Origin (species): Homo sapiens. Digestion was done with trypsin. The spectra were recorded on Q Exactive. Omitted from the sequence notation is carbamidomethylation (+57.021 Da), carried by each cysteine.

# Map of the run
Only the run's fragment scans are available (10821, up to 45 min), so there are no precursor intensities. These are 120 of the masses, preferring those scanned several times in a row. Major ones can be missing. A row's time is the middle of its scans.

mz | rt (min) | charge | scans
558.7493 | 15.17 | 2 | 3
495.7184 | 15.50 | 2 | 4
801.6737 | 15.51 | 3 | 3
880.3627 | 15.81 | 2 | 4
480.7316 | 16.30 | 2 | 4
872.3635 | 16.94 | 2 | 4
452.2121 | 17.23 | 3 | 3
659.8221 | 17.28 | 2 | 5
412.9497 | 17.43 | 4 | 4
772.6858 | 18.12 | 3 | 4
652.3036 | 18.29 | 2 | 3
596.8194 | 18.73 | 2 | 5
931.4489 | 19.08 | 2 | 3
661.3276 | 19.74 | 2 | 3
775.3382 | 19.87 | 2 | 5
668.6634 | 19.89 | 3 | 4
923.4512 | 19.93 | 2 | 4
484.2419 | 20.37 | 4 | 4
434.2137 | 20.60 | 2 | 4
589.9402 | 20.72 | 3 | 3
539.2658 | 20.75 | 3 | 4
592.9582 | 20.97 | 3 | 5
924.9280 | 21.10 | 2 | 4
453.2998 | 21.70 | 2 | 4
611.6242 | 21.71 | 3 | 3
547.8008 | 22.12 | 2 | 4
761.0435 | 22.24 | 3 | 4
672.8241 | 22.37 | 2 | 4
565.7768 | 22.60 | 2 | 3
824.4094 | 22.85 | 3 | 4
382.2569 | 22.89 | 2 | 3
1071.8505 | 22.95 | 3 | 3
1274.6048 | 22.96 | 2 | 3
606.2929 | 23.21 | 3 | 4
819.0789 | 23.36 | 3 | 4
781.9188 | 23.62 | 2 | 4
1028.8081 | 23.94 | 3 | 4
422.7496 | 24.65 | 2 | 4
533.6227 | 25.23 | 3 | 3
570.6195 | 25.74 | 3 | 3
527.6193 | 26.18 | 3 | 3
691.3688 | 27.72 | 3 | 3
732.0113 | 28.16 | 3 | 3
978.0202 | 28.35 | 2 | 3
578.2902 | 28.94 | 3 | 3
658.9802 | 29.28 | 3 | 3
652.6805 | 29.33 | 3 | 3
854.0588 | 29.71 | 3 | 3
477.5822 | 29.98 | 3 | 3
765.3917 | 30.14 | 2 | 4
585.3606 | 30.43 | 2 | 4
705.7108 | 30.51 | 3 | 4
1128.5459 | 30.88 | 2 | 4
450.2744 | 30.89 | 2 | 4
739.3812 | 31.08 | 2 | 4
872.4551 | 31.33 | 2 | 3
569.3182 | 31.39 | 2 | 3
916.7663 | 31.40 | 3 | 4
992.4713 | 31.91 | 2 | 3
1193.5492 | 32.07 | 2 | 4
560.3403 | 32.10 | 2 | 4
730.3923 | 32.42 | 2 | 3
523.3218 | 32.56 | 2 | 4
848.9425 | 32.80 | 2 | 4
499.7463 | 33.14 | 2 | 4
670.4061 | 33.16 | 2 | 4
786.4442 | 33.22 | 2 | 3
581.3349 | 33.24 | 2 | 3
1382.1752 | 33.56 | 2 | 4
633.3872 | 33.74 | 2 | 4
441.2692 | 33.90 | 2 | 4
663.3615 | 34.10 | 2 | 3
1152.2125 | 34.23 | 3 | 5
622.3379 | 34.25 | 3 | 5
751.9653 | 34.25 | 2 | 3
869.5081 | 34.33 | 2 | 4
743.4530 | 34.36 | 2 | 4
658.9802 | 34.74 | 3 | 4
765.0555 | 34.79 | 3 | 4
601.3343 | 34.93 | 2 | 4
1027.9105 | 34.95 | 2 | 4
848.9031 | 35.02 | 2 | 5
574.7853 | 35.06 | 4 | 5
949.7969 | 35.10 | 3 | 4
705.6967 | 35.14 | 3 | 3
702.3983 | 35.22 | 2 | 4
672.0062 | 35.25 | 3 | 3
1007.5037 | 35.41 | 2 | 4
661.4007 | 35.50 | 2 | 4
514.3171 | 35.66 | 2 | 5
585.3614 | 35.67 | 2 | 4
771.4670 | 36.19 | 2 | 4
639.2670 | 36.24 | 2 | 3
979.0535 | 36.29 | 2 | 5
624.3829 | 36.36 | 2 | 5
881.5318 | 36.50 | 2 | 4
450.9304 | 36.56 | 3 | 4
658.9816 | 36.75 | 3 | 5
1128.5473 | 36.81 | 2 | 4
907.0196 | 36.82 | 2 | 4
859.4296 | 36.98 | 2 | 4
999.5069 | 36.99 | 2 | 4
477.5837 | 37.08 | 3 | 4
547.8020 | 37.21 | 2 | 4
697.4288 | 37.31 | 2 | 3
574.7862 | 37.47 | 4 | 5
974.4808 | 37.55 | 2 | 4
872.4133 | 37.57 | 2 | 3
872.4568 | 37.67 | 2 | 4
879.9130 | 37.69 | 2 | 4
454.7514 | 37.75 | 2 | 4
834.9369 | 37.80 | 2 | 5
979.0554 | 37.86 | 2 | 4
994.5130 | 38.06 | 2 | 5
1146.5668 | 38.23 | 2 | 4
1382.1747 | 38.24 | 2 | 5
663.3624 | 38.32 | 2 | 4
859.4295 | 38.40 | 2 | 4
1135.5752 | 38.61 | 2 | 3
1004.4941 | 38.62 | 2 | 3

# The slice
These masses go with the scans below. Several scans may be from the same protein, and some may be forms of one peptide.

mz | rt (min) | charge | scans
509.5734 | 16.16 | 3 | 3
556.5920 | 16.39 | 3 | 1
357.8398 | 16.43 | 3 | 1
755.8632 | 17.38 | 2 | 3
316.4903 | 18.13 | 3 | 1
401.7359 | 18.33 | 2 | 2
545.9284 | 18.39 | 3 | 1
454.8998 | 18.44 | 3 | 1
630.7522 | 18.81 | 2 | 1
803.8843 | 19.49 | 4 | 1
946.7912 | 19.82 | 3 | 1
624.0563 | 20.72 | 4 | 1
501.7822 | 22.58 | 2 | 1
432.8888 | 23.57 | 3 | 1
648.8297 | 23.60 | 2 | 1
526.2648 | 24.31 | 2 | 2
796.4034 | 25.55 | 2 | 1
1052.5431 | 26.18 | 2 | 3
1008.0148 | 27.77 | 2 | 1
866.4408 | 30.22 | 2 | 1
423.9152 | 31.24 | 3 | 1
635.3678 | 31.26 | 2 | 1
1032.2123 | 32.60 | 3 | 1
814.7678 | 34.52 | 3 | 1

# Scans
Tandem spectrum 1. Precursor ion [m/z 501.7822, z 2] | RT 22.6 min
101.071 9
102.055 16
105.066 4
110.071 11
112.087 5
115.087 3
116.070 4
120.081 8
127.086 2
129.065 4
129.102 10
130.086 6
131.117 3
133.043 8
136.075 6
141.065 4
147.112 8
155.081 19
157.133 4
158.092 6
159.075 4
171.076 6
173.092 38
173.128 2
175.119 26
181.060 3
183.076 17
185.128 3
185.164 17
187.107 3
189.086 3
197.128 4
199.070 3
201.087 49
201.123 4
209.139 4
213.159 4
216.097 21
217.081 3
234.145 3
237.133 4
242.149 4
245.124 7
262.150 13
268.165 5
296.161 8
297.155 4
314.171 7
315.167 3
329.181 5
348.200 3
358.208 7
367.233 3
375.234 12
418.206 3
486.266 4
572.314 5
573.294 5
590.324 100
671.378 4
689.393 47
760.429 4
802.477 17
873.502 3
Peak identities:
- 175.119: y1
- 262.150: y2
- 375.234: y3
- 590.324: y5
- 689.393: y6
- 802.477: y7
- 201.087: b2
- 314.171: b3
- 158.092: y1-NH3
- 245.124: y2-NH3
- 358.208: y3-NH3
- 486.266: y4-NH3
- 572.314: y5-H2O
- 573.294: y5-NH3
- 671.378: y6-H2O
- 183.076: b2-H2O
- 296.161: b3-H2O
- 102.055: a1
- 173.092: a2
- 157.133: int. AL-CO
- 173.128: int. LS-CO
- 185.128: int. AL
- 185.164: int. LV-CO
- 187.107: int. VS
- 201.123: int. LS
- 213.159: int. LV
- 216.097: int. SQ
- 242.149: int. QL
- 297.155: int. VSQ-H2O
- 315.167: int. VSQ
- 329.181: int. SQL
- 101.071: Imm-Q
- 112.087: Imm-R-NH3
Peptide matches: {"EALVSQLSR": "very strong"}
Source protein: Myosin-2 (MYH2, Q9UKX2)

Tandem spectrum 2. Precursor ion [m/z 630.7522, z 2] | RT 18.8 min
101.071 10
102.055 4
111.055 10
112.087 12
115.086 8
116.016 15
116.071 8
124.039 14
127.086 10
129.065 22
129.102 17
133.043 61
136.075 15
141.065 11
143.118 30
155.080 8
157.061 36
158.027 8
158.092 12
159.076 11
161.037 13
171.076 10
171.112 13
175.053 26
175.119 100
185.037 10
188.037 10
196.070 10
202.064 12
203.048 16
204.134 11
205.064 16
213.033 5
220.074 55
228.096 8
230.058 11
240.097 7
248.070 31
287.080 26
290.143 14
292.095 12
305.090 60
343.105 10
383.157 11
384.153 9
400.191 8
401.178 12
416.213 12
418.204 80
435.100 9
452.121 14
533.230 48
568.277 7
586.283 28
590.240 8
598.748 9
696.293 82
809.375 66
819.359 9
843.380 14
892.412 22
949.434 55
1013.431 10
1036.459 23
Peak identities:
- 175.119: y1
- 290.143: y2
- 418.204: y3
- 533.230: y4
- 696.293: y5
- 809.375: y6
- 1013.431: y8
- 248.070: b2
- 305.090: b3
- 452.121: b4
- 158.092: y1-NH3
- 400.191: y3-H2O
- 401.178: y3-NH3
- 892.412: y7-CH4SO
- 949.434: y8-CH4SO
- 230.058: b2-H2O
- 287.080: b3-H2O
- 133.043: a1
- 220.074: a2
- 598.748: precursor-CH4SO^2
- 205.064: int. GM(+15.99)
- 292.095: int. SGM(+15.99)
- 101.071: Imm-Q
- 112.087: Imm-R-NH3
- 136.075: Imm-Y
Peptide matches: {"CSGM(+15.99)LYDQDR": "very strong"}
Source protein: Cartilage intermediate layer protein 1 (CILP, O75339)

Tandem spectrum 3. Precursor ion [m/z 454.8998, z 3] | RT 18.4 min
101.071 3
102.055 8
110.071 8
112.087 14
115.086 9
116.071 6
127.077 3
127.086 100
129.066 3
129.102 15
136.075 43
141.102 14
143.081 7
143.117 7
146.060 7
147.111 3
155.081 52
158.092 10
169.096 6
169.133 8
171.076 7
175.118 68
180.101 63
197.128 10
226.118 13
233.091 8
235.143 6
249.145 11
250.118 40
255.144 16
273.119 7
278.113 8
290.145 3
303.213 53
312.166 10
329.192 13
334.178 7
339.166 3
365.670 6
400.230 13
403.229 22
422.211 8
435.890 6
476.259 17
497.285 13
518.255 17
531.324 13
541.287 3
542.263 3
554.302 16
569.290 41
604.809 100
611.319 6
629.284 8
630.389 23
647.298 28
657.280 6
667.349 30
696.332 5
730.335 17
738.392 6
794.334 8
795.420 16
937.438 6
Peak identities:
- 175.118: y1
- 329.192: y3
- 400.230: y4
- 497.285: y5
- 249.145: y5^2
- 554.302: y6
- 667.349: y7
- 334.178: y7^2
- 738.392: y8
- 476.259: y10^2
- 569.290: y12^2
- 604.809: y13^2
- 435.890: y14^3
- 155.081: b2
- 226.118: b3
- 696.332: b8
- 158.092: y1-NH3
- 255.144: y2-NH3
- 312.166: y3-NH3
- 127.086: a2
- 101.071: int. AG-CO
- 129.066: int. AG
- 141.102: int. PA-CO
- 143.081: int. P(+15.99)G-CO
- 169.096: int. PA
- 171.076: int. P(+15.99)G
- 339.166: int. AP(+15.99)GP
- 102.055: Imm-E
- 112.087: Imm-R-NH3
Peptide matches: {"GPAGERGAP(+15.99)GPAGPR": "strong"}
Source protein: Collagen alpha-1(III) chain (COL3A1, P02461)

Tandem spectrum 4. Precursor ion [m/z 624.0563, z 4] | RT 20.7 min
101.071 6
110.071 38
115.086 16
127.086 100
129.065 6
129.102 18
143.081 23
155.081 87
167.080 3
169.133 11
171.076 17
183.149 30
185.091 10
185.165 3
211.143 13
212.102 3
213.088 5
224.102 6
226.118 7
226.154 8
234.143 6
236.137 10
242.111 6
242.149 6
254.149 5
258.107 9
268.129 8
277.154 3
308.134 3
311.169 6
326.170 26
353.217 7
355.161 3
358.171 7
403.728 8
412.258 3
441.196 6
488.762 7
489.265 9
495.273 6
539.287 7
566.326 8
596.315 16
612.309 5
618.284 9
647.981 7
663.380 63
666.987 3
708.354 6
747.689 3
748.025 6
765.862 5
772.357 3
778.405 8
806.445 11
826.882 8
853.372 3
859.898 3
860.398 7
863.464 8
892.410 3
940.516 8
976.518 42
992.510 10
Peak identities:
- 539.287: y5
- 596.315: y6
- 806.445: y8
- 403.728: y8^2
- 863.464: y9
- 976.518: y10
- 488.762: y10^2
- 708.354: y15^2
- 765.862: y16^2
- 647.981: y20^3
- 666.987: y21^3
- 155.081: b2
- 254.149: b3
- 311.169: b4
- 236.137: b3-H2O
- 127.086: a2
- 226.154: a3
- 143.081: int. GP(+15.99)-CO
- 167.080: int. PS-H2O
- 171.076: int. GP(+15.99)
- 183.149: int. PI-CO
- 185.091: int. PS
- 211.143: int. PI
- 224.102: int. GPS-H2O
- 242.111: int. GPS
- 258.107: int. SGP(+15.99)
- 268.129: int. P(+15.99)GP
- 308.134: int. GHP(+15.99)
- 355.161: int. PSGP(+15.99)
- 358.171: int. GKDG
- 110.071: Imm-H
- 489.265: y10^2 iso1
Peptide matches: {"GPVGPSGP(+15.99)P(+15.99)GKDGTSGHP(+15.99)GPIGPP(+15.99)GPR": "very weak", "GPVGP(+15.99)SGPP(+15.99)GKDGTSGHP(+15.99)GPIGPP(+15.99)GPR": "very weak"}
Too few site-determining ions to place the modification firmly.
Source protein: Collagen alpha-1(III) chain (COL3A1, P02461), if the peptide is right

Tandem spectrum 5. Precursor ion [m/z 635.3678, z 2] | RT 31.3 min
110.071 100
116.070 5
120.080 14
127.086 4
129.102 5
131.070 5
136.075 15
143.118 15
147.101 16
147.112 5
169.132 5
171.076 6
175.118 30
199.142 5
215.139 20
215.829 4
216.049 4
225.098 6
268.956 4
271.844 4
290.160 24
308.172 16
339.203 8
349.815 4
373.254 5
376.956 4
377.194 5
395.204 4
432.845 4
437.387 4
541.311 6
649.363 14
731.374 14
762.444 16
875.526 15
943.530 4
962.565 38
Peak identities:
- 175.118: y1
- 373.254: y3
- 649.363: y5
- 762.444: y6
- 875.526: y7
- 962.565: y8
- 308.172: b3
- 395.204: b4
- 541.311: y9-H2O^2
- 290.160: b3-H2O
- 377.194: b4-H2O
- 143.118: a2
- 199.142: int. VV
- 225.098: int. HS
- 110.071: Imm-H
- 120.080: Imm-F
Peptide matches: {"GLHSLIFEVVR": "very strong"}
Source protein: Myotilin (MYOT, Q9UBF9)

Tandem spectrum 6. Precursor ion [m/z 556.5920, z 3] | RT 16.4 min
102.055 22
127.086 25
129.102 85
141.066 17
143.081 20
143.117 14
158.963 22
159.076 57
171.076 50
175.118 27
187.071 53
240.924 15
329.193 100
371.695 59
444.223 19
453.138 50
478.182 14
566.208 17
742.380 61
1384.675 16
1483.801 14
Peak identities:
- 175.118: y1
- 329.193: y3
- 444.223: y4
- 742.380: y7
- 371.695: y7^2
- 187.071: b2
- 159.076: a2
- 143.081: int. P(+15.99)G-CO
- 171.076: int. P(+15.99)G
- 102.055: Imm-E
Peptide matches: {"GEP(+15.99)GGP(+15.99)GADGVP(+15.99)GKDGPR": "very weak"}
Source protein: Collagen alpha-1(III) chain (COL3A1, P02461), if the peptide is right

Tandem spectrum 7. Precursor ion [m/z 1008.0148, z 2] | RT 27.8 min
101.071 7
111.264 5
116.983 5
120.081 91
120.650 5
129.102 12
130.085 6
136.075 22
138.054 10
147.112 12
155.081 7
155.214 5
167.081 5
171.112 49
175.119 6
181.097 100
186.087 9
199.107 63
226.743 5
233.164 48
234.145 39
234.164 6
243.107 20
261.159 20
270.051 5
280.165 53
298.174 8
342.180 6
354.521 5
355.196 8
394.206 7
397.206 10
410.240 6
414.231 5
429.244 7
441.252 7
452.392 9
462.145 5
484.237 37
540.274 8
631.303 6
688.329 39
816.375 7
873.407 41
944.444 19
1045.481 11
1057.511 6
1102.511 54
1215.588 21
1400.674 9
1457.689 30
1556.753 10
Peak identities:
- 147.112: y1
- 234.145: y2
- 397.206: y3
- 484.237: y4
- 631.303: y5
- 688.329: y6
- 816.375: y7
- 873.407: y8
- 944.444: y9
- 1045.481: y10
- 1102.511: y11
- 1215.588: y12
- 1400.674: y14
- 1457.689: y15
- 1556.753: y16
- 261.159: b2
- 129.102: y1-H2O
- 130.085: y1-NH3
- 441.252: b4-H2O
- 233.164: a2
- 171.112: int. LG
- 181.097: int. PT-H2O
- 186.087: int. GQ
- 199.107: int. PT
- 243.107: int. GGQ
- 280.165: int. PTV-H2O
- 298.174: int. PTV
- 355.196: int. PTVG
- 540.274: int. PTVGGQ
- 101.071: Imm-Q
- 120.081: Imm-F
- 136.075: Imm-Y
Peptide matches: {"FLPTVGGQLGTAGQGFSYSK": "very strong"}
Source protein: Myozenin-1 (MYOZ1, Q9NP98)

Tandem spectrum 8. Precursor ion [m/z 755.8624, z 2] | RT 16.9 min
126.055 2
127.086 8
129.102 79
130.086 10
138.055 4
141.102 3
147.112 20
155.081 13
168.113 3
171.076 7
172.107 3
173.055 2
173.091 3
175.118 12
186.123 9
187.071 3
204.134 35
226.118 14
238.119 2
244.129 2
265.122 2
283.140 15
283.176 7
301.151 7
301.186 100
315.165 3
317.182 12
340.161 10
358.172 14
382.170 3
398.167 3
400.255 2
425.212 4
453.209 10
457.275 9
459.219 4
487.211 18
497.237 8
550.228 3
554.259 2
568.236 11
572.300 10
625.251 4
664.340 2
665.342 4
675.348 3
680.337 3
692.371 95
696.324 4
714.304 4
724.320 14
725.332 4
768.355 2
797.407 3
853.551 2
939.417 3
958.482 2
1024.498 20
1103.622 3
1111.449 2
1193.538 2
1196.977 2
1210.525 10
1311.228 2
Peak identities:
- 147.112: y1
- 204.134: y2
- 301.186: y3
- 400.255: y4
- 457.275: y5
- 572.300: y6
- 797.407: y9
- 1024.498: y12
- 173.055: b2
- 301.151: b3
- 358.172: b4
- 487.211: b5
- 714.304: b8
- 939.417: b11
- 1111.449: b13
- 1210.525: b14
- 129.102: y1-H2O
- 130.086: y1-NH3
- 186.123: y2-H2O
- 283.176: y3-H2O
- 1193.538: y14-NH3
- 283.140: b3-H2O
- 340.161: b4-H2O
- 459.219: a5
- 127.086: int. GP-CO
- 155.081: int. GP
- 171.076: int. P(+15.99)G
- 187.071: int. GE
- 226.118: int. PGA
- 244.129: int. DK
- 315.165: int. KGE
- 382.170: int. P(+15.99)GGPG
- 398.167: int. PGADG
- 453.209: int. P(+15.99)GGPGA
- 497.237: int. PGADGV
Peptide matches: {"GDKGEP(+15.99)GGPGADGVPGK": "moderate"}
Source protein: Collagen alpha-1(III) chain (COL3A1, P02461), if the peptide is right

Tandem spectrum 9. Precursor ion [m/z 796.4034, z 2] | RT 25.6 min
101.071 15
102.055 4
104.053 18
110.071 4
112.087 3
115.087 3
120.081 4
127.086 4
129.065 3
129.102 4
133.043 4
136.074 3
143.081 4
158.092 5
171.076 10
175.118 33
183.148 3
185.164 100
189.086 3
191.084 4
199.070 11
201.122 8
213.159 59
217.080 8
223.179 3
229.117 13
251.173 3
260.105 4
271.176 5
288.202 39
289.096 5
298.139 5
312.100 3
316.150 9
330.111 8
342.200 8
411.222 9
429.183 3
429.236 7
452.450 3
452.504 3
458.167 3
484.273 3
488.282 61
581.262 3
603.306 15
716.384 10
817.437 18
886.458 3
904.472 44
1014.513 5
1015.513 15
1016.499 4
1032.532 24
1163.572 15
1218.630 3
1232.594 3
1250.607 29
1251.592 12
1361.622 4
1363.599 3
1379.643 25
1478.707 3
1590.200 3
Peak identities:
- 175.118: y1
- 288.202: y2
- 488.282: y4
- 603.306: y5
- 716.384: y6
- 817.437: y7
- 904.472: y8
- 1032.532: y9
- 1163.572: y10
- 1250.607: y11
- 1379.643: y12
- 1478.707: y13
- 213.159: b2
- 342.200: b3
- 429.236: b4
- 158.092: y1-NH3
- 271.176: y2-NH3
- 886.458: y8-H2O
- 1014.513: y9-H2O
- 1015.513: y9-NH3
- 1232.594: y11-H2O
- 1361.622: y12-H2O
- 411.222: b4-H2O
- 185.164: a2
- 171.076: int. ST-H2O
- 189.086: int. ST
- 199.070: int. ES-H2O
- 201.122: int. VE-CO
- 217.080: int. ES
- 229.117: int. VE
- 260.105: int. MQ
- 298.139: int. VES-H2O
- 316.150: int. VES
- 101.071: Imm-Q
- 102.055: Imm-E
- 104.053: Imm-M
- 112.087: Imm-R-NH3
Peptide matches: {"IVESMQSTLDAEIR": "very strong"}
Source protein: Myosin-2 (MYH2, Q9UKX2) (or a close relative)

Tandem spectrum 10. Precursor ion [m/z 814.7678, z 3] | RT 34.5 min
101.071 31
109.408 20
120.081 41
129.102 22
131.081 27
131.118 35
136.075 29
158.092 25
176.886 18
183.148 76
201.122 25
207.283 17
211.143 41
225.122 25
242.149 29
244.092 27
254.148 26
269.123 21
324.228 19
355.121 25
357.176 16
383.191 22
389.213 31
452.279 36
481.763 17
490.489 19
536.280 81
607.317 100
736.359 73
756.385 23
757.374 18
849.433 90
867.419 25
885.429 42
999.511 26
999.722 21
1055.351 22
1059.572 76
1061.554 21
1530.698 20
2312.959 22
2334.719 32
Peak identities:
- 389.213: y4
- 536.280: y5
- 607.317: y6
- 736.359: y7
- 849.433: y8
- 481.763: y9^2
- 1059.572: y10
- 242.149: b2
- 757.374: b7
- 885.429: b8
- 129.102: y1-H2O
- 201.122: y2-NH3
- 225.122: b2-NH3
- 383.191: b4-NH3
- 867.419: b8-H2O
- 183.148: int. PL-CO
- 211.143: int. PL
- 244.092: int. DQ
- 324.228: int. PLL
- 357.176: int. DQI
- 101.071: Imm-Q
- 120.081: Imm-F
Peptide matches: {"IQGTLEDQIISANPLLEAFGNAK": "strong"}
Source protein: Myosin-2 (MYH2, Q9UKX2)

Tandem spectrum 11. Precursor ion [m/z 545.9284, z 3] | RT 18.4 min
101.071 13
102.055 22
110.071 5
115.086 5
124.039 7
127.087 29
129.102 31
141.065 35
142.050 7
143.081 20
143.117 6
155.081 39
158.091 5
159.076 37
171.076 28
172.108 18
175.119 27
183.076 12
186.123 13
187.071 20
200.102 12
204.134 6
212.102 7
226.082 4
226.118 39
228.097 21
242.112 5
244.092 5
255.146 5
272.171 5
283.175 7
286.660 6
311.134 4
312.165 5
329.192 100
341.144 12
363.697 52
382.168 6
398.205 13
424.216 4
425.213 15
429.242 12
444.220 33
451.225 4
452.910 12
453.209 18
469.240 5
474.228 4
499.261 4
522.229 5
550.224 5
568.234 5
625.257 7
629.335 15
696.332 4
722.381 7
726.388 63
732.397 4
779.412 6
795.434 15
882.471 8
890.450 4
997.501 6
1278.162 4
Peak identities:
- 175.119: y1
- 272.171: y2
- 329.192: y3
- 444.220: y4
- 286.660: y5^2
- 629.335: y6
- 726.388: y7
- 363.697: y7^2
- 882.471: y9
- 997.501: y10
- 187.071: b2
- 341.144: b4
- 568.234: b7
- 158.091: y1-NH3
- 255.146: y2-NH3
- 312.165: y3-NH3
- 550.224: b7-H2O
- 159.076: a2
- 127.087: int. PG-CO
- 143.081: int. GP(+15.99)-CO
- 155.081: int. PG
- 171.076: int. GP(+15.99)
- 186.123: int. GK
- 212.102: int. PGG
- 228.097: int. GGP(+15.99)
- 242.112: int. P(+15.99)GA
- 244.092: int. GAD
- 283.175: int. PGK
- 382.168: int. PGGP(+15.99)G
- 398.205: int. PGKD
- 453.209: int. PGGP(+15.99)GA
- 102.055: Imm-E
Peptide matches: {"GEPGGP(+15.99)GADGVPGKDGPR": "weak", "GEP(+15.99)GGPGADGVPGKDGPR": "very weak"}
Too few site-determining ions to place the modification firmly.
Source protein: Collagen alpha-1(III) chain (COL3A1, P02461), if the peptide is right

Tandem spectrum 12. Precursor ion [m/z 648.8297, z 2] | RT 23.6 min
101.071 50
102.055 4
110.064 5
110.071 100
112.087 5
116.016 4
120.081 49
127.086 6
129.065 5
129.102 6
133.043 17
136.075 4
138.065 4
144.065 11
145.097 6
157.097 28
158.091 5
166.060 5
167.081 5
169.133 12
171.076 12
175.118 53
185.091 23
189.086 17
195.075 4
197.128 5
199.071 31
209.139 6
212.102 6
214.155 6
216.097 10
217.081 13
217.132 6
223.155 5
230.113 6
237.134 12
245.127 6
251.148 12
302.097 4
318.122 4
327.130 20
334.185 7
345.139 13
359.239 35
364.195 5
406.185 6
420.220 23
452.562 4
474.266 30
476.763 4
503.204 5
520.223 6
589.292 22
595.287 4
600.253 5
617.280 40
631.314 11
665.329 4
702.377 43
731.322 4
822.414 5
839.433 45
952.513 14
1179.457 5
Peak identities:
- 175.118: y1
- 359.239: y3
- 474.266: y4
- 589.292: y5
- 702.377: y6
- 839.433: y7
- 420.220: y7^2
- 952.513: y8
- 476.763: y8^2
- 217.081: b2
- 345.139: b3
- 595.287: b5
- 158.091: y1-NH3
- 822.414: y7-NH3
- 199.071: b2-H2O
- 327.130: b3-H2O
- 189.086: a2
- 212.102: int. TQ-H2O
- 223.155: int. IH-CO
- 230.113: int. TQ
- 251.148: int. IH
- 302.097: int. DDA
- 101.071: Imm-Q
- 110.071: Imm-H
- 112.087: Imm-R-NH3
Peptide matches: {"DTQIHLDDALR": "very weak", "DTQLHLDDALR": "very weak", "DTQLHLDDAIR": "very weak"}
The I/L forms fit the peaks equally well.
Source protein: Myosin-2 (MYH2, Q9UKX2) (or a close relative)

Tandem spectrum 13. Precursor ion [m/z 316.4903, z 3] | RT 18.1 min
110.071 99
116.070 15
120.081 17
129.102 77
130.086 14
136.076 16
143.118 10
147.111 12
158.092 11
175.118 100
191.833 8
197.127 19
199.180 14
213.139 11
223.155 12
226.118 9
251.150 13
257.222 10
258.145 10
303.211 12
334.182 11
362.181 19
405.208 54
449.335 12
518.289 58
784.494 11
Peak identities: -
Peptide matches: no reliable match

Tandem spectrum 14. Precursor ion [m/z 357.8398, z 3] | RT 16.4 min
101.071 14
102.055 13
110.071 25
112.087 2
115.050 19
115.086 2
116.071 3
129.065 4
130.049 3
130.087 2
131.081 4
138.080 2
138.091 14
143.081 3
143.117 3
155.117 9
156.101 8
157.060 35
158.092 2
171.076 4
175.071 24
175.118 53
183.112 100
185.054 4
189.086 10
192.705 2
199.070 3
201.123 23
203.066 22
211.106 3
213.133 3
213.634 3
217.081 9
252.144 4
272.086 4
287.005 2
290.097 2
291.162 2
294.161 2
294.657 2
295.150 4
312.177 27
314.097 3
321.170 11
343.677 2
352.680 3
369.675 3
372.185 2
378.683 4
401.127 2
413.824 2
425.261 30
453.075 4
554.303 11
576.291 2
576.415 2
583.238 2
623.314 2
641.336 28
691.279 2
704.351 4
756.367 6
Peak identities:
- 175.118: y1
- 312.177: y2
- 425.261: y3
- 213.133: y3^2
- 554.303: y4
- 641.336: y5
- 321.170: y5^2
- 756.367: y6
- 378.683: y6^2
- 158.092: y1-NH3
- 295.150: y2-NH3
- 369.675: y6-H2O^2
- 211.106: b2-H2O
- 102.055: a1
- 201.123: a2
- 175.071: int. SD-CO
- 185.054: int. SD-H2O
- 189.086: int. SE-CO
- 199.070: int. SE-H2O
- 203.066: int. SD
- 217.081: int. SE
- 272.086: int. SDS-H2O
- 290.097: int. SDS
- 110.071: Imm-H
- 112.087: Imm-R-NH3
Peptide matches: {"EVSDSEIHR": "very strong"}
Source protein: Myomesin-2 (MYOM2, P54296)

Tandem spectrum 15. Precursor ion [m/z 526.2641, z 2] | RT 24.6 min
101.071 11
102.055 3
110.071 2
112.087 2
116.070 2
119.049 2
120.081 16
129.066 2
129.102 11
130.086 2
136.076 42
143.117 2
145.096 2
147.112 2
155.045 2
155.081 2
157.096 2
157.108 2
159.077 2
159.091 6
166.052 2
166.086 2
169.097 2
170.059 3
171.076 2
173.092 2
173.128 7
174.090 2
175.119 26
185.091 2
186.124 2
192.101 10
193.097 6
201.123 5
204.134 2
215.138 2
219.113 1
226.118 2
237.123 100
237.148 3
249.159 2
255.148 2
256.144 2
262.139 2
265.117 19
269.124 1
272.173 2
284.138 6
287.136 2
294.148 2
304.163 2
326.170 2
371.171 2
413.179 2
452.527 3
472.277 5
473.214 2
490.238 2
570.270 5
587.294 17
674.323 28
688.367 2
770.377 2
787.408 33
Peak identities:
- 175.119: y1
- 304.163: y2
- 490.238: y3
- 587.294: y4
- 294.148: y4^2
- 674.323: y5
- 787.408: y6
- 265.117: b2
- 157.108: y1-H2O
- 287.136: y2-NH3
- 473.214: y3-NH3
- 570.270: y4-NH3
- 770.377: y6-NH3
- 237.123: a2
- 157.096: int. SP-CO
- 173.128: int. IS-CO
- 185.091: int. SP
- 201.123: int. IS
- 256.144: int. PW-CO
- 284.138: int. PW
- 371.171: int. SPW
- 413.179: int. PWE
- 102.055: Imm-E
- 112.087: Imm-R-NH3
- 136.076: Imm-Y
- 159.091: Imm-W
Peptide matches: {"TYISPWER": "very strong"}
Source protein: Myozenin-1 (MYOZ1, Q9NP98)

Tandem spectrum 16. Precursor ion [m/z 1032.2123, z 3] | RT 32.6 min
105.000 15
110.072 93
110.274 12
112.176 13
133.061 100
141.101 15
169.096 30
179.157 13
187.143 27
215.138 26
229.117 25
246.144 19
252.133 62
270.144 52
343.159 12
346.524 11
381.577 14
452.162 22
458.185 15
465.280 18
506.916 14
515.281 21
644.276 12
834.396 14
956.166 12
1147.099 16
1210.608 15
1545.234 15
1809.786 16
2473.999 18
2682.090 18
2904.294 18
Peak identities: -
Peptide matches: no confident match

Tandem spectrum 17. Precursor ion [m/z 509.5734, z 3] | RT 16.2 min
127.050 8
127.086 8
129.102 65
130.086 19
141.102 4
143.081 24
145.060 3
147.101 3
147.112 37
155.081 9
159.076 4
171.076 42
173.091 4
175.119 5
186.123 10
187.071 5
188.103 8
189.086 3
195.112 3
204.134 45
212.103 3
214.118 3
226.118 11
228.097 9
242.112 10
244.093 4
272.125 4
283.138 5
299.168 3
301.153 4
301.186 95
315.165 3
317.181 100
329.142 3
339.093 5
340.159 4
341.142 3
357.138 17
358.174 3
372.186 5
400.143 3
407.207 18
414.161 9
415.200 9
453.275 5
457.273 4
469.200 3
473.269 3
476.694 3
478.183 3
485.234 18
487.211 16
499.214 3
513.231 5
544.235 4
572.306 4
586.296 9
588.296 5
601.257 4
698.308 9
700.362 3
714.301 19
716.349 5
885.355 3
Peak identities:
- 147.112: y1
- 204.134: y2
- 317.181: y3
- 473.269: y5
- 588.296: y6
- 716.349: y8
- 407.207: y9^2
- 301.153: b3
- 358.174: b4
- 487.211: b5
- 329.142: b7^2
- 714.301: b8
- 129.102: y1-H2O
- 130.086: y1-NH3
- 186.123: y2-H2O
- 299.168: y3-H2O
- 283.138: b3-H2O
- 340.159: b4-H2O
- 341.142: b4-NH3
- 171.076: b4-NH3^2
- 469.200: b5-H2O
- 145.060: a2
- 127.086: int. GP-CO
- 155.081: int. GP
- 159.076: int. GE-CO
- 187.071: int. GE
- 212.103: int. GGP
- 226.118: int. PGA
- 228.097: int. P(+15.99)GG
- 244.093: int. GAD
- 272.125: int. DGV
- 315.165: int. KGE
- 357.138: int. GEP(+15.99)G
Peptide matches: {"GDKGEP(+15.99)GGPGADGVP(+15.99)GK": "weak", "GDKGEP(+15.99)GGP(+15.99)GADGVPGK": "very weak"}
Too few site-determining ions to place the modification firmly.
Source protein: Collagen alpha-1(III) chain (COL3A1, P02461), if the peptide is right

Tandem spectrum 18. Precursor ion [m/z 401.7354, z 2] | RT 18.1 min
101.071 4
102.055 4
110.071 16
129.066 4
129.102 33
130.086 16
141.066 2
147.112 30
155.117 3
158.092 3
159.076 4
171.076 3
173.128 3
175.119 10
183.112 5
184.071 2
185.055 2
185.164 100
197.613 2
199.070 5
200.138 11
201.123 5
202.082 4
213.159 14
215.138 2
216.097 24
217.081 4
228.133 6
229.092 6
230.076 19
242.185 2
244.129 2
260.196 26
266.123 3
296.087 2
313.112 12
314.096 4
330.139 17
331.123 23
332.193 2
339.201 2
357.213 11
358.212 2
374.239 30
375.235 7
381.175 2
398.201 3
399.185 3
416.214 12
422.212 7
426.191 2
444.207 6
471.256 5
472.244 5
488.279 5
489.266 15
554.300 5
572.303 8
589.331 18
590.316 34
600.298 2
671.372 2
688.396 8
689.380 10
Peak identities:
- 147.112: y1
- 260.196: y2
- 374.239: y3
- 489.266: y4
- 590.316: y5
- 689.380: y6
- 213.159: b2
- 129.102: y1-H2O
- 130.086: y1-NH3
- 242.185: y2-H2O
- 357.213: y3-NH3
- 471.256: y4-H2O
- 572.303: y5-H2O
- 671.372: y6-H2O
- 185.164: a2
- 173.128: int. VT-CO
- 183.112: int. VT-H2O
- 199.070: int. TN(+0.98)-H2O
- 200.138: int. NL-CO
- 201.123: int. VT
- 202.082: int. N(+0.98)N-CO
- 217.081: int. TN(+0.98)
- 228.133: int. NL
- 230.076: int. N(+0.98)N
- 313.112: int. TN(+0.98)N-H2O
- 331.123: int. TN(+0.98)N
- 444.207: int. TN(+0.98)NL
Peptide matches: {"IVTN(+0.98)NLK": "strong"}
Source protein: Tropomyosin beta chain (TPM2, P07951)

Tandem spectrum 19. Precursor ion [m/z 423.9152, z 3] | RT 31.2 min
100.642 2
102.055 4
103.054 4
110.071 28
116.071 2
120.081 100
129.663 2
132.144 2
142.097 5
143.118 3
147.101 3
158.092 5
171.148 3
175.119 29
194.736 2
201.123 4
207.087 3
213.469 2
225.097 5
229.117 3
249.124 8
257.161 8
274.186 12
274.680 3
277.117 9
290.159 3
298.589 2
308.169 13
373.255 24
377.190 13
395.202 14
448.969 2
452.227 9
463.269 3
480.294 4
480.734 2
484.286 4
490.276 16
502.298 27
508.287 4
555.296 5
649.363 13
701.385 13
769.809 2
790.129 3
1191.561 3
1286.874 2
Same neutral mass as scan 5, in a different charge state and at about the same time. The peaks in common include that scan's b3, b4, y1, y3 and y5.
Peak identities:
- 175.119: y1
- 274.186: y2
- 373.255: y3
- 502.298: y4
- 649.363: y5
- 308.169: b3
- 395.202: b4
- 508.287: b5
- 158.092: y1-NH3
- 257.161: y2-NH3
- 484.286: y4-H2O
- 290.159: b3-H2O
- 377.190: b4-H2O
- 490.276: b5-H2O
- 143.118: a2
- 480.294: a5
- 201.123: int. SL
- 207.087: int. HS-H2O
- 225.097: int. HS
- 229.117: int. EV
- 249.124: int. FE-CO
- 277.117: int. FE
- 102.055: Imm-E
- 110.071: Imm-H
- 120.081: Imm-F
Peptide matches: {"GLHSLIFEVVR": "very strong"}
Source protein: Myotilin (MYOT, Q9UBF9)

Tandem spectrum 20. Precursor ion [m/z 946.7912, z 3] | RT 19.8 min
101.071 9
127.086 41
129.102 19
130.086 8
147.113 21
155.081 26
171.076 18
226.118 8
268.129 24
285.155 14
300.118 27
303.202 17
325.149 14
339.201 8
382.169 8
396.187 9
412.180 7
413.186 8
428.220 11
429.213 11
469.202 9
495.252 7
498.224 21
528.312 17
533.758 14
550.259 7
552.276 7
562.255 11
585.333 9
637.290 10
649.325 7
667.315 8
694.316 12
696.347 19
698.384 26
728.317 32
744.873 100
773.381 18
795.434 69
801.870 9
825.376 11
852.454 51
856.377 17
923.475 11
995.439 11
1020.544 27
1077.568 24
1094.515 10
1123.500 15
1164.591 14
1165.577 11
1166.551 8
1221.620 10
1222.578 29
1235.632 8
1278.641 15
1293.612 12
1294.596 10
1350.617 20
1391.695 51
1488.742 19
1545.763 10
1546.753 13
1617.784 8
Peak identities:
- 147.113: y1
- 303.202: y3
- 528.312: y5
- 585.333: y6
- 698.384: y7
- 795.434: y8
- 852.454: y9
- 1020.544: y11
- 1077.568: y12
- 1164.591: y13
- 1221.620: y14
- 1278.641: y15
- 1391.695: y16
- 696.347: y16^2
- 1488.742: y17
- 744.873: y17^2
- 1545.763: y18
- 773.381: y18^2
- 856.377: b10
- 1123.500: b13
- 562.255: b13^2
- 1222.578: b14
- 1293.612: b15
- 1350.617: b16
- 129.102: y1-H2O
- 130.086: y1-NH3
- 101.071: a2
- 127.086: int. GP-CO
- 155.081: int. GP
- 171.076: int. P(+15.99)G
- 226.118: int. PQ
- 268.129: int. GPP(+15.99)
- 285.155: int. QGV
- 300.118: int. P(+15.99)GE
- 325.149: int. GGPP(+15.99)
- 396.187: int. P(+15.99)GPQ
- 412.180: int. PP(+15.99)GGS
- 469.202: int. PP(+15.99)GGSG
- 495.252: int. PP(+15.99)GVAG
- 550.259: int. PP(+15.99)GPQG
- 552.276: int. P(+15.99)GPQGV
- 1546.753: y18 iso1
Peptide matches: {"GAP(+15.99)GEKGEGGPP(+15.99)GVAGPP(+15.99)GGSGPAGPP(+15.99)GPQGVK": "weak"}
Source protein: Collagen alpha-1(III) chain (COL3A1, P02461), if the peptide is right

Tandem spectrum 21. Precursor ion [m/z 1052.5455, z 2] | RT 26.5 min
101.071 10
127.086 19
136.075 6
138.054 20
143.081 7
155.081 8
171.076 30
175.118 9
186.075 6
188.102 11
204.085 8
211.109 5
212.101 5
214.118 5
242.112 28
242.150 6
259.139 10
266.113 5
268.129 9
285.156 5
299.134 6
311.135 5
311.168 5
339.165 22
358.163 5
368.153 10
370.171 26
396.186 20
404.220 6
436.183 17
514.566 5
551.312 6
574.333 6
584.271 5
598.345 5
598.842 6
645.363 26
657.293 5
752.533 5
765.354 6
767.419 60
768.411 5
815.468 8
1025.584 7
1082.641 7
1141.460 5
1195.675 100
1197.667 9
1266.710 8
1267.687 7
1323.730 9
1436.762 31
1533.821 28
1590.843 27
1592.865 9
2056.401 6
Peak identities:
- 175.118: y1
- 404.220: y4
- 574.333: y6
- 645.363: y7
- 815.468: y9
- 1025.584: y11
- 1082.641: y12
- 1195.675: y13
- 598.345: y13^2
- 1266.710: y14
- 1323.730: y15
- 1436.762: y16
- 1533.821: y17
- 767.419: y17^2
- 1590.843: y18
- 368.153: b5-H2O
- 127.086: int. GP-CO
- 143.081: int. P(+15.99)G-CO
- 155.081: int. GP
- 171.076: int. P(+15.99)G
- 211.109: int. PP(+15.99)
- 242.112: int. P(+15.99)GA
- 242.150: int. GIA
- 268.129: int. GPP(+15.99)
- 299.134: int. GAP(+15.99)G
- 339.165: int. PP(+15.99)GA
- 370.171: int. P(+15.99)GAQ
- 396.186: int. QGPP(+15.99)
- 551.312: int. P(+15.99)GPLGI
- 101.071: Imm-Q
- 598.842: y13^2 iso1
Peptide matches: {"GSP(+15.99)GAQGPP(+15.99)GAP(+15.99)GPLGIAGITGAR": "moderate"}
Source protein: Collagen alpha-1(III) chain (COL3A1, P02461), if the peptide is right

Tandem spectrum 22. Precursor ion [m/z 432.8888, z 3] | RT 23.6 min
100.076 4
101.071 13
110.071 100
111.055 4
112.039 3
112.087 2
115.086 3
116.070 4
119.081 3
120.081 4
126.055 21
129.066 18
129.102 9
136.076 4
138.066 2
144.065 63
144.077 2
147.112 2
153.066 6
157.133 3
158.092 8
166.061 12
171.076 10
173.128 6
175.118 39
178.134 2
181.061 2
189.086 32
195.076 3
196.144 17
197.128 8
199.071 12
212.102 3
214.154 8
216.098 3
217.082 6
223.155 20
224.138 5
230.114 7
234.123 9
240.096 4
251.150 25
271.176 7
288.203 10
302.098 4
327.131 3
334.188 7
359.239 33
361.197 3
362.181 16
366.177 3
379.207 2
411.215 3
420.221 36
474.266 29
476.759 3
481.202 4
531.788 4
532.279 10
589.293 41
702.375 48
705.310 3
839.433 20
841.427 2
Peak identities:
- 175.118: y1
- 288.203: y2
- 359.239: y3
- 474.266: y4
- 589.293: y5
- 702.375: y6
- 839.433: y7
- 420.221: y7^2
- 476.759: y8^2
- 217.082: b2
- 158.092: y1-NH3
- 271.176: y2-NH3
- 411.215: y7-H2O^2
- 531.788: y9-H2O^2
- 532.279: y9-NH3^2
- 199.071: b2-H2O
- 327.131: b3-H2O
- 189.086: a2
- 212.102: int. TQ-H2O
- 223.155: int. IH-CO
- 230.114: int. TQ
- 251.150: int. IH
- 302.098: int. DDA
- 366.177: int. HLD
- 379.207: int. QIH
- 481.202: int. HLDD
- 101.071: Imm-Q
- 110.071: Imm-H
- 112.087: Imm-R-NH3
Peptide matches: {"DTQIHLDDALR": "very weak", "DTQLHLDDALR": "very weak", "DTQLHLDDAIR": "very weak"}
The I/L forms fit the peaks equally well.
Source protein: Myosin-2 (MYH2, Q9UKX2) (or a close relative)

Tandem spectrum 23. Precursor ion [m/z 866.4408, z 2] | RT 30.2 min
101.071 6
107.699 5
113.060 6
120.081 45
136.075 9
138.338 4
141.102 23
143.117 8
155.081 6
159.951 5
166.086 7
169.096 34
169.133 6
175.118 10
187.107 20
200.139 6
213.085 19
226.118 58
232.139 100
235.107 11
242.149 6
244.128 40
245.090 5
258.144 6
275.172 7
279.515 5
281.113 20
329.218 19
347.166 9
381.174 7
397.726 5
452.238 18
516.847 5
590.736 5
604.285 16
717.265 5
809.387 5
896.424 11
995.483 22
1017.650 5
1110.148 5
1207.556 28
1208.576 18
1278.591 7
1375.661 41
Peak identities:
- 175.118: y1
- 232.139: y2
- 347.166: y3
- 809.387: y6
- 896.424: y7
- 995.483: y8
- 1207.556: y10
- 604.285: y10^2
- 1278.591: y11
- 1375.661: y12
- 187.107: b2
- 244.128: b3
- 169.096: b2-H2O
- 226.118: b3-H2O
- 213.085: int. PD
- 258.144: int. SGL
- 381.174: int. PAPD
- 136.075: Imm-Y
Peptide matches: {"VSGLPAPDVSWYLN(+0.98)GR": "very strong"}
Source protein: Myotilin (MYOT, Q9UBF9)

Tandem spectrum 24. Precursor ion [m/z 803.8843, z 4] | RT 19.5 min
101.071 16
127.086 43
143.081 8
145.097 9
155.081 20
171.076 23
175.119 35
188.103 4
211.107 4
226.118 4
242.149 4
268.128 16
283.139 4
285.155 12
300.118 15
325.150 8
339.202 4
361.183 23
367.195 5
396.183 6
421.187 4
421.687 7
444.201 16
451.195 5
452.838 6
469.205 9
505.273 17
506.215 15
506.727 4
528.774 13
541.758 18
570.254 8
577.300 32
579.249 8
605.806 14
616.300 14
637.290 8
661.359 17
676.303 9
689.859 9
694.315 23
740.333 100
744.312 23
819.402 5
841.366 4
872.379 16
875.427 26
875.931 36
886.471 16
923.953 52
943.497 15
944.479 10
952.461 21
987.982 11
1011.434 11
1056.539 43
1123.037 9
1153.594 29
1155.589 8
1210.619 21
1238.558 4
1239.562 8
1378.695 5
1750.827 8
Peak identities: -
Peptide matches: no reliable match

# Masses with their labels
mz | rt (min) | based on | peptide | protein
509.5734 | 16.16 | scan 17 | GDKGEP(+15.99)GGPGADGVP(+15.99)GK (uncertain) | COL3A1, if the peptide is right
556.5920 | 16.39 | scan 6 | GEP(+15.99)GGP(+15.99)GADGVP(+15.99)GKDGPR (only a guess) | COL3A1, if the peptide is right
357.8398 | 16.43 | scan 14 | EVSDSEIHR | MYOM2
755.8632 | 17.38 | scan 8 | GDKGEP(+15.99)GGPGADGVPGK (uncertain) | COL3A1, if the peptide is right
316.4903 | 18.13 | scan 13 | not assigned | -
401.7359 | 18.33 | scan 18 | IVTN(+0.98)NLK | TPM2
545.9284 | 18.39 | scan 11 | GEPGGP(+15.99)GADGVPGKDGPR (uncertain) | COL3A1, if the peptide is right
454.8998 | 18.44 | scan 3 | GPAGERGAP(+15.99)GPAGPR | COL3A1
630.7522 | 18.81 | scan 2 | CSGM(+15.99)LYDQDR | CILP
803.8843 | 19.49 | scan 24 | not assigned | -
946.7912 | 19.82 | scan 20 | GAP(+15.99)GEKGEGGPP(+15.99)GVAGPP(+15.99)GGSGPAGPP(+15.99)GPQGVK (uncertain) | COL3A1, if the peptide is right
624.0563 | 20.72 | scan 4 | GPVGPSGP(+15.99)P(+15.99)GKDGTSGHP(+15.99)GPIGPP(+15.99)GPR (only a guess) | COL3A1, if the peptide is right
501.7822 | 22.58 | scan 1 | EALVSQLSR | MYH2
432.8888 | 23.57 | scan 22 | DTQIHLDDALR (I or L uncertain) | MYH2 (or a close relative)
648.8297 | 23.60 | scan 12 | DTQIHLDDALR (I or L uncertain) | MYH2 (or a close relative)
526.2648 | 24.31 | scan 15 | TYISPWER | MYOZ1
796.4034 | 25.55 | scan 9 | IVESMQSTLDAEIR | MYH2 (or a close relative)
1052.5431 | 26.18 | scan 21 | GSP(+15.99)GAQGPP(+15.99)GAP(+15.99)GPLGIAGITGAR (uncertain) | COL3A1, if the peptide is right
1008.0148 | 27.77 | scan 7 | FLPTVGGQLGTAGQGFSYSK | MYOZ1
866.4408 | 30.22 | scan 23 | VSGLPAPDVSWYLN(+0.98)GR | MYOT
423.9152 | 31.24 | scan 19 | GLHSLIFEVVR | MYOT
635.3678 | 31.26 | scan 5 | GLHSLIFEVVR | MYOT
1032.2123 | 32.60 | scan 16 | not assigned | -
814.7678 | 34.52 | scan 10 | IQGTLEDQIISANPLLEAFGNAK | MYH2

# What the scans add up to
- Scans 1, 9, 10, 12 and 22: 4 peptides of Myosin-2 (MYH2, Q9UKX2). These scans cover residues 215-237, 1301-1309, 1599-1612 and 1658-1668 of its 1941 residues. 2 of the peptides could also come from a close relative.
- Scans 5, 19 and 23: 2 peptides of Myotilin (MYOT, Q9UBF9). These scans cover residues 273-288 and 304-314 of its 498 residues.
- Scans 7 and 15: 2 peptides of Myozenin-1 (MYOZ1, Q9NP98). These scans cover residues 90-109 and 183-190 of its 299 residues.